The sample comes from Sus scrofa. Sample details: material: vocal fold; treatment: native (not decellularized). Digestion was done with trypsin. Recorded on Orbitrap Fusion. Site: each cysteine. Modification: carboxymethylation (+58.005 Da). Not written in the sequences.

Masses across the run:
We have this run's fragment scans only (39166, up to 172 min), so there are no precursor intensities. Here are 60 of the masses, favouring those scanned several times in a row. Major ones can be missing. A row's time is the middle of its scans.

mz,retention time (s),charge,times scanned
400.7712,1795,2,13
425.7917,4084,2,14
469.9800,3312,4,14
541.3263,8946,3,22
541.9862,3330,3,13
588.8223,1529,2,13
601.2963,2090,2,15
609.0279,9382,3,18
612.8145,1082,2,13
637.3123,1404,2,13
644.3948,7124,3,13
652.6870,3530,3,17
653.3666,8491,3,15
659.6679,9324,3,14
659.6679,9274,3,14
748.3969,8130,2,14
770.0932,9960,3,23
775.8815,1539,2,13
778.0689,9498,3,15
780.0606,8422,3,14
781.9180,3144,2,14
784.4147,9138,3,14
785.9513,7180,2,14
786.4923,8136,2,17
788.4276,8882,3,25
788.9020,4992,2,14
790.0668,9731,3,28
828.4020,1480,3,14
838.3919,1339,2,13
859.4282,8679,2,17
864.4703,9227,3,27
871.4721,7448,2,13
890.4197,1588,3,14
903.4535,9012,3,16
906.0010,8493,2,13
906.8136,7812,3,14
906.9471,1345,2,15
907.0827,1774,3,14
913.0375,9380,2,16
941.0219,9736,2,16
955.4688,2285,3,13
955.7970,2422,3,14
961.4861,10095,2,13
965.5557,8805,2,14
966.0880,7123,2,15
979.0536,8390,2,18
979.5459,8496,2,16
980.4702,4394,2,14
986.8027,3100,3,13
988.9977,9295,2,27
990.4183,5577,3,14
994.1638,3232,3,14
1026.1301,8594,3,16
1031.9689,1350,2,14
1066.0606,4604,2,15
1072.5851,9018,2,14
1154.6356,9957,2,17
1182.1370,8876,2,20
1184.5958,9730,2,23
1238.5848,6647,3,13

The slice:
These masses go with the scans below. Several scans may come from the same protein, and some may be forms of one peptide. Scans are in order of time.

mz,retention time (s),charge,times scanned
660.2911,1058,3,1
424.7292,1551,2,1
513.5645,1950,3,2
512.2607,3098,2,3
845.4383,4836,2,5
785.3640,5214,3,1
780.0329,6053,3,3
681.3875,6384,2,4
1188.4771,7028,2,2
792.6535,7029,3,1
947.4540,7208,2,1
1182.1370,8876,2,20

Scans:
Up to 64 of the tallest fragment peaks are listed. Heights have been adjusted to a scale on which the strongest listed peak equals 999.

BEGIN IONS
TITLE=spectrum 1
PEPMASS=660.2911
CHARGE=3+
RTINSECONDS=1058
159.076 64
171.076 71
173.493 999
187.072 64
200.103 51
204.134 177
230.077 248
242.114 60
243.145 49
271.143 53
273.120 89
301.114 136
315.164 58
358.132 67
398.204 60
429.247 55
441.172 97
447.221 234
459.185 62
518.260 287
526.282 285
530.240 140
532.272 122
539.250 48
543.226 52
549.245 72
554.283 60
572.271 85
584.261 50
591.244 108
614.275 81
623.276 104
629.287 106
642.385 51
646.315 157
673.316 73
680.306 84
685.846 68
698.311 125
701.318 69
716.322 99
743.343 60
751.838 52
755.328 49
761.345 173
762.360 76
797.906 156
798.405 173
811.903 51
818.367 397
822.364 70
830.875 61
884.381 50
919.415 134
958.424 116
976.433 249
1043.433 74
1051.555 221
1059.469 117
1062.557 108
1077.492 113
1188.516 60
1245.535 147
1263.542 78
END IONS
Identified fragments: 204.134 = y2 +GK; 447.221 = y5 +GGE; 518.260 = y6 +A; 646.315 = y7 +Q; 761.345 = y8 +D; 818.367 = y9 +G; 919.415 = y10 +T; 976.433 = y11 +G; 1077.492 = y12 +T; 539.250 = y12^2; 1263.542 = y14 +GE; 230.077 = b3 +GGD; 301.114 = b4 +A; 358.132 = b5 +G; 459.185 = b6 +T; 716.322 = b9 +TGV; 315.164 = y3-H2O; 629.287 = y7-NH3; 743.343 = y8-H2O; 958.424 = y11-H2O; 1059.469 = y12-H2O; 530.240 = y12-H2O^2; 1188.516 = y13-H2O; 1245.535 = y14-H2O; 623.276 = y14-H2O^2; 701.318 = y16-H2O^2; 751.838 = y17-H2O^2; 830.875 = y19-H2O^2; 441.172 = b6-H2O; 698.311 = b9-H2O; 755.328 = b10-H2O; 884.381 = b11-H2O; 273.120 = a4; 159.076 = int(GT); 187.072 = int(DA); 200.103 = int(QA)
Putative peptide: GGDAGTTGVGETGTGDQAGGEGK 0.99
From: Myozenin-1 (MYOZ1, Q4PS85)

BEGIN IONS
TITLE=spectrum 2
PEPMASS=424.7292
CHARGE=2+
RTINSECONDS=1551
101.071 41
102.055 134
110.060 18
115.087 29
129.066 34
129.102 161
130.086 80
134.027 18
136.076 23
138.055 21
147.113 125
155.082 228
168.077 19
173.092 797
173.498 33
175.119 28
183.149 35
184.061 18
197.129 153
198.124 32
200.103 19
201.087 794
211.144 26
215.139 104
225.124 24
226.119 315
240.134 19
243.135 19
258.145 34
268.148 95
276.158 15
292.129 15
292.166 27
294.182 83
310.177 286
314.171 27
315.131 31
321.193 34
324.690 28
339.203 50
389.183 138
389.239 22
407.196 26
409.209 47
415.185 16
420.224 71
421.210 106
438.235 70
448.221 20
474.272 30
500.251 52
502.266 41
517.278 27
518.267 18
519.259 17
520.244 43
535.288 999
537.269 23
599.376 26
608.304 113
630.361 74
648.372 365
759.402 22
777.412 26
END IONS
Identified fragments: 147.113 = y1 +K; 310.177 = y2 +Y; 438.235 = y3 +Q; 535.288 = y4 +P; 268.148 = y4^2; 648.372 = y5 +L; 324.690 = y5^2; 777.412 = y6 +E; 201.087 = b2 +AE; 314.171 = b3 +L; 129.102 = y1-H2O; 130.086 = y1-NH3; 292.166 = y2-H2O; 420.224 = y3-H2O; 421.210 = y3-NH3; 517.278 = y4-H2O; 759.402 = y6-H2O; 173.092 = a2; 183.149 = int(LP-CO); 198.124 = int(PQ-CO); 211.144 = int(LP); 215.139 = int(EL-CO); 225.124 = int(EL-H2O); 226.119 = int(PQ); 243.135 = int(EL); 292.129 = int(QY); 339.203 = int(LPQ); 389.183 = int(PQY); 502.266 = int(LPQY); 101.071 = imm Q; 102.055 = imm E; 136.076 = imm Y
Putative peptide: AELPQYK 0.99
From: Myozenin-1 (MYOZ1, Q4PS85)

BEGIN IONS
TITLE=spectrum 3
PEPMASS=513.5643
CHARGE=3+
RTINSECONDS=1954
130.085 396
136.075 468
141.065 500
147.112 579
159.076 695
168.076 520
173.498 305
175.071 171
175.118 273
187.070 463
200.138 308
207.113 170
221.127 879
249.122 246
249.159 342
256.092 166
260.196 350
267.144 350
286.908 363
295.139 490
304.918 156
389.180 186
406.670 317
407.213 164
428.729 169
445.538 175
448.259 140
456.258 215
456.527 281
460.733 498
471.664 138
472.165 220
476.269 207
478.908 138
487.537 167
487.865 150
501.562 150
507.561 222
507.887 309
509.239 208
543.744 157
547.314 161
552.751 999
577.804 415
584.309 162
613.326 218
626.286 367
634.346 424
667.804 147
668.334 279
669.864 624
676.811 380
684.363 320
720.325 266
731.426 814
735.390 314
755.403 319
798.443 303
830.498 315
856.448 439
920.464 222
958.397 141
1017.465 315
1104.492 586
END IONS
Identified fragments: 147.112 = y1 +K; 260.196 = y2 +L; 476.269 = y4 +SE; 613.326 = y5 +H; 684.363 = y6 +A; 755.403 = y7 +A; 856.448 = y8 +T; 428.729 = y8^2; 1017.465 = y9 +C; 509.239 = y9^2; 1104.492 = y10 +S; 552.751 = y10^2; 626.286 = y11^2 +F; 676.811 = y12^2 +T; 187.070 = b2 +GE; 130.085 = y1-NH3; 543.744 = y10-H2O^2; 667.804 = y12-H2O^2; 159.076 = a2; 507.561 = precursor-H2O^3; 507.887 = precursor-NH3^3
Putative peptide: GETFSCTAAHSELK 0.99
From: IgM (A0A480QMR6)

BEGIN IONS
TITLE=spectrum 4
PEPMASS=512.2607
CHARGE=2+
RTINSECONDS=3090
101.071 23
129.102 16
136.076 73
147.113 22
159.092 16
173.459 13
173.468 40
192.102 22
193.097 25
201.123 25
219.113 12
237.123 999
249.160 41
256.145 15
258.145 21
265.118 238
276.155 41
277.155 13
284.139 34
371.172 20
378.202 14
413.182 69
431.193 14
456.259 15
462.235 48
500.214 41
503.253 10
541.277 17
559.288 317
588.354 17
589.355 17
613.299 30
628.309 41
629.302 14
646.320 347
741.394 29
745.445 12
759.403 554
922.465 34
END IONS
Identified fragments: 147.113 = y1 +K; 276.155 = y2 +E; 462.235 = y3 +W; 559.288 = y4 +P; 646.320 = y5 +S; 759.403 = y6 +I; 922.465 = y7 +Y; 265.118 = b2 +TY; 378.202 = b3 +I; 129.102 = y1-H2O; 258.145 = y2-H2O; 541.277 = y4-H2O; 628.309 = y5-H2O; 741.394 = y6-H2O; 237.123 = a2; 503.253 = precursor-H2O^2; 201.123 = int(IS); 249.160 = int(YI-CO); 256.145 = int(PW-CO); 277.155 = int(YI); 284.139 = int(PW); 371.172 = int(SPW); 413.182 = int(PWE); 500.214 = int(SPWE); 136.076 = imm Y; 159.092 = imm W
Putative peptide: TYISPWEK 0.99
From: Myozenin-1 (MYOZ1, Q4PS85)

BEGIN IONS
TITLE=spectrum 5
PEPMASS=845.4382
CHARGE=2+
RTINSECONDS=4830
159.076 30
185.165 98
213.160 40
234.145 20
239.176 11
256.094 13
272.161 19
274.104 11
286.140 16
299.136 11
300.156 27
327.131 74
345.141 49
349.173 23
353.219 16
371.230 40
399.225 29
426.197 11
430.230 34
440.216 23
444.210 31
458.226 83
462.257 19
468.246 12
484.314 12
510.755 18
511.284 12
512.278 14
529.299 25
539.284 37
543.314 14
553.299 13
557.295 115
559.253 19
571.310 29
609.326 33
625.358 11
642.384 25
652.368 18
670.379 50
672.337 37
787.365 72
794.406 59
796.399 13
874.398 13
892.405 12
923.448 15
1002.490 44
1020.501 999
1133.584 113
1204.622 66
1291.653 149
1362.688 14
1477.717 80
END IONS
Identified fragments: no assignments
Putative peptide: unassigned

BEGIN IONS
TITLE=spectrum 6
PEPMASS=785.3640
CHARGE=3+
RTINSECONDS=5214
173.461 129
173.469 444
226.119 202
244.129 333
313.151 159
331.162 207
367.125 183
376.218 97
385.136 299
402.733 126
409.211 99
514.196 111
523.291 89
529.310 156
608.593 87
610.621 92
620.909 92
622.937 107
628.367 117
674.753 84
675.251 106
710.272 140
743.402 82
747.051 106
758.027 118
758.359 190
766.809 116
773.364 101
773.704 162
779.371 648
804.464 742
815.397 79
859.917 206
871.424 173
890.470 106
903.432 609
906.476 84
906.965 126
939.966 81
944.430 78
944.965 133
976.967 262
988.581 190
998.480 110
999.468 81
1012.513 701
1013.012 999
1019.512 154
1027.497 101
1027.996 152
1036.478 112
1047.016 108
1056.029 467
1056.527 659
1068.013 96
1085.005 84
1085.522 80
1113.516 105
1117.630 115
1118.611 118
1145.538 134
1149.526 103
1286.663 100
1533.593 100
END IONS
Identified fragments: 376.218 = y3 +TQK; 523.291 = y4 +F; 804.464 = y7 +PLA; 402.733 = y7^2; 988.581 = y9 +AL; 1117.630 = y10 +E; 859.917 = y15^2; 903.432 = y16^2 +S; 976.967 = y17^2 +F; 1027.497 = y18^2 +T; 1085.005 = y19^2 +D; 1113.516 = y20^2 +G; 944.965 = y17-CH4SO^2; 385.136 = b4-NH3; 674.753 = b12-H2O^2; 675.251 = b12-NH3^2; 710.272 = b13-H2O^2; 1533.593 = b14-NH3; 766.809 = b14-H2O^2; 779.371 = precursor-H2O^3; 1027.996 = y18^2 13C
Putative peptide: QGDTFSCM[Oxidation]VGHEALPLAFTQK 0.99
From: IgM (A0A480QMR6)

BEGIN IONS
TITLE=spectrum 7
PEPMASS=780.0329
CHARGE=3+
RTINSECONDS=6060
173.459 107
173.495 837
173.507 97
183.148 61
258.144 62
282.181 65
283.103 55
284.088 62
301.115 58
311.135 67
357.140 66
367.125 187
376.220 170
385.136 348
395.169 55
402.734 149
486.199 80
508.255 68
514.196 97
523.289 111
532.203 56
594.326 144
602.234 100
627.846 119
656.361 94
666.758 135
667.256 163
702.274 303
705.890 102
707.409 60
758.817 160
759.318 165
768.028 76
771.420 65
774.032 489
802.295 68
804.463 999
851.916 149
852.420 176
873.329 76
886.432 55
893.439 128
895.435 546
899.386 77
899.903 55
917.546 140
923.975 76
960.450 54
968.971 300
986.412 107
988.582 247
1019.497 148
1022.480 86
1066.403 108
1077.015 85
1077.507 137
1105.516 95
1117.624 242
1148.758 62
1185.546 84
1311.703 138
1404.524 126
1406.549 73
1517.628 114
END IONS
Relative to scan 6, the neutral mass is about 15.99 Da lighter. The peaks in common include that scan's y3, y4, y7, y7^2, y9 and y10. Moved by the same mass, divided by the ion's charge: that scan's y15^2 to 851.916, y16^2 to 895.435, y17^2 to 968.971, y18^2 to 1019.497, y19^2 to 1077.015.
Identified fragments: 376.220 = y3 +TQK; 523.289 = y4 +F; 594.326 = y5 +A; 707.409 = y6 +L; 804.463 = y7 +P; 402.734 = y7^2; 917.546 = y8 +L; 988.582 = y9 +A; 1117.624 = y10 +E; 627.846 = y11^2 +H; 1311.703 = y12 +G; 656.361 = y12^2; 705.890 = y13^2 +V; 771.420 = y14^2 +M; 851.916 = y15^2 +C; 895.435 = y16^2 +S; 968.971 = y17^2 +F; 1019.497 = y18^2 +T; 1077.015 = y19^2 +D; 1105.516 = y20^2 +G; 301.115 = b3 +QGD; 258.144 = y2-NH3; 886.432 = y16-H2O^2; 960.450 = y17-NH3^2; 283.103 = b3-H2O; 284.088 = b3-NH3; 385.136 = b4-NH3; 532.203 = b5-NH3; 1066.403 = b10-H2O; 602.234 = b11-H2O^2; 666.758 = b12-H2O^2; 1404.524 = b13-NH3; 702.274 = b13-H2O^2; 758.817 = b14-H2O^2; 899.903 = b17-NH3^2; 774.032 = precursor-H2O^3; 282.181 = int(ALP); 395.169 = int(GHEA); 667.256 = b12-H2O^2 13C; 759.318 = b14-H2O^2 13C; 852.420 = y15^2 13C; 1077.507 = y19^2 13C
Putative peptide: QGDTFSCMVGHEALPLAFTQK 0.99
From: IgM (A0A480QMR6)

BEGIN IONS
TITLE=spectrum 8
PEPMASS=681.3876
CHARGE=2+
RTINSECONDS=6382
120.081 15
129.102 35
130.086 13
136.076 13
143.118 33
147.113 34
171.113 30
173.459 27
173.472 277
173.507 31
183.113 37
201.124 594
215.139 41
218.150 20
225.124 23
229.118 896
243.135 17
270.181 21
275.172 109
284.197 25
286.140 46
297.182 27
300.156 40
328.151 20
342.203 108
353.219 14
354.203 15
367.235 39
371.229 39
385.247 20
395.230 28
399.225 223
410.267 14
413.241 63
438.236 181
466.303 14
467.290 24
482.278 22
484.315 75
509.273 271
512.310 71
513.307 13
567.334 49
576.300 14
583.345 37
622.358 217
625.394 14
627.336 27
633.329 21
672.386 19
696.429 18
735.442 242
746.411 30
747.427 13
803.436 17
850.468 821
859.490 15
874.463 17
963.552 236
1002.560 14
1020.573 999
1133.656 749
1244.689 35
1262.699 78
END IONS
Identified fragments: 147.113 = y1 +K; 218.150 = y2 +A; 275.172 = y3 +G; 438.236 = y4 +Y; 509.273 = y5 +A; 622.358 = y6 +L; 735.442 = y7 +L; 850.468 = y8 +D; 963.552 = y9 +I; 482.278 = y9^2; 1020.573 = y10 +G; 1133.656 = y11 +L; 567.334 = y11^2; 1262.699 = y12 +E; 229.118 = b2 +VE; 342.203 = b3 +L; 399.225 = b4 +G; 512.310 = b5 +I; 627.336 = b6 +D; 129.102 = y1-H2O; 130.086 = y1-NH3; 1002.560 = y10-H2O; 1244.689 = y12-H2O; 201.124 = a2; 371.229 = a4; 484.315 = a5; 672.386 = precursor-H2O^2; 143.118 = int(LG-CO); 171.113 = int(LG); 215.139 = int(EL-CO); 225.124 = int(EL-H2O); 243.135 = int(EL); 284.197 = int(LGI); 286.140 = int(GID); 300.156 = int(ELG); 413.241 = int(ELGI); 136.076 = imm Y
Putative peptide: VELGIDLLAYGAK 0.99
From: Myozenin-1 (MYOZ1, Q4PS85)

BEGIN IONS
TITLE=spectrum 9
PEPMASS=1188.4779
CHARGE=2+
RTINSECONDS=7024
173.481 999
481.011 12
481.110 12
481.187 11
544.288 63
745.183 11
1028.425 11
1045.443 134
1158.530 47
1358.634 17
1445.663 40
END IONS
Identified fragments: 544.288 = y4; 1045.443 = y9; 1158.530 = y10 +L; 1358.634 = y12 +SI; 1445.663 = y13 +S; 745.183 = b6; 1028.425 = y9-NH3
Putative peptide: DSCGCYSVSSILPGCADPWNK 0.90
From: IgM (A0A480QMR6)

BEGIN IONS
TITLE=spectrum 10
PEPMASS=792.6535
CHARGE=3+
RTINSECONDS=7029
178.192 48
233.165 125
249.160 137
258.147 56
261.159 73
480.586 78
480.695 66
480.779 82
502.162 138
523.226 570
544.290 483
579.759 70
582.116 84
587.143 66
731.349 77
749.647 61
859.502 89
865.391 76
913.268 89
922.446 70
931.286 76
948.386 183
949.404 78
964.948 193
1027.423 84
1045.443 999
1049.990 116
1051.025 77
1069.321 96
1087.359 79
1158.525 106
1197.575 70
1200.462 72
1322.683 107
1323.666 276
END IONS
The same neutral mass as scan 9, in a different charge state and at about the same time. Shared peaks include scan 9's y4, y9 and y10.
Identified fragments: 261.159 = y2 +NK; 544.290 = y4 +PW; 948.386 = y8; 1045.443 = y9 +P; 523.226 = y9^2; 1158.525 = y10 +L; 579.759 = y10^2; 582.116 = b5; 931.286 = b8 +YSV; 1027.423 = y9-H2O; 913.268 = b8-H2O; 502.162 = int(PGCAD)
Putative peptide: DSCGCYSVSSILPGCADPWNK 0.90
From: IgM (A0A480QMR6)

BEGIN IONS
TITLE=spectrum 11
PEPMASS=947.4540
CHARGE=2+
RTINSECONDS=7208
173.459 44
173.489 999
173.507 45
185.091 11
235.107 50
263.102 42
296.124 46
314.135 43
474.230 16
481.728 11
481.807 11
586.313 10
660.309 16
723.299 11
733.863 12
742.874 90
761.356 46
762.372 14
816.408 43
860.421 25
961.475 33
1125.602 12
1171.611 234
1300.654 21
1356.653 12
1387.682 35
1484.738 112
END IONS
Identified fragments: 474.230 = y4; 660.309 = y5 +W; 761.356 = y6 +T; 860.421 = y7 +V; 961.475 = y8 +T; 1171.611 = y10 +PL; 586.313 = y10^2; 1300.654 = y11 +E; 1387.682 = y12 +S; 1484.738 = y13 +P; 742.874 = y13^2; 816.408 = y14^2 +F; 263.102 = b2 +DF; 723.299 = b6; 733.863 = y13-H2O^2; 235.107 = a2; 296.124 = int(PSE-H2O); 314.135 = int(PSE)
Putative peptide: DFFPSEPLTVTWS[Formyl]PSR 0.45; DFFPSEPLTVTWSPS[Formyl]R 0.45
The site of the modification is ambiguous.
From: IgM (A0A480QMR6)

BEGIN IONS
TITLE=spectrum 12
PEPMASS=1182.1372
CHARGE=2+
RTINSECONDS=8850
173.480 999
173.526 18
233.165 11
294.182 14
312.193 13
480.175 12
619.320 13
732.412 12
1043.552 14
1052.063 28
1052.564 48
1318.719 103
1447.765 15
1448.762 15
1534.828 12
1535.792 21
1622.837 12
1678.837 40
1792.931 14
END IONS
Identified fragments: 619.320 = y5; 732.412 = y6 +I; 1318.719 = y12; 1447.765 = y13 +E; 1678.837 = y16 +GSS; 1052.063 = y20^2; 1043.552 = y20-NH3^2; 233.165 = a2; 1052.564 = y20^2 13C; 1448.762 = y13 13C
Putative peptide: IFPLTLGSSEPAGYVVIACLVR 0.90
From: IgM (A0A480QMR6)

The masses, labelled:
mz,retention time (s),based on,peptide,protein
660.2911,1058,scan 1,GGDAGTTGVGETGTGDQAGGEGK,MYOZ1
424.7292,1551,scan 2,AELPQYK,MYOZ1
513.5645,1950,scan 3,GETFSCTAAHSELK,IgM (A0A480QMR6)
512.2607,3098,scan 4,TYISPWEK,MYOZ1
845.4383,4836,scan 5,no label,-
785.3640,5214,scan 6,QGDTFSCM[Oxidation]VGHEALPLAFTQK,IgM (A0A480QMR6)
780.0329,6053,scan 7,QGDTFSCMVGHEALPLAFTQK,IgM (A0A480QMR6)
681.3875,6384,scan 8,VELGIDLLAYGAK,MYOZ1
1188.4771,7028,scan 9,DSCGCYSVSSILPGCADPWNK,IgM (A0A480QMR6)
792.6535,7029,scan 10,DSCGCYSVSSILPGCADPWNK,IgM (A0A480QMR6)
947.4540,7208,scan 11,DFFPSEPLTVTWS[Formyl]PSR (site uncertain),IgM (A0A480QMR6)
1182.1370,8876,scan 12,IFPLTLGSSEPAGYVVIACLVR,IgM (A0A480QMR6)

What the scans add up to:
- Scans 1, 2, 4 and 8: 4 peptides of Myozenin-1 (MYOZ1, Q4PS85). These scans cover residues 153-175, 182-189 and 199-218 of its 298 residues.
- Scans 3, 6, 7, 9, 10, 11 and 12: 5 peptides of IgM (A0A480QMR6). These scans cover residues 47-84, 205-239 and 335-355 of its 381 residues.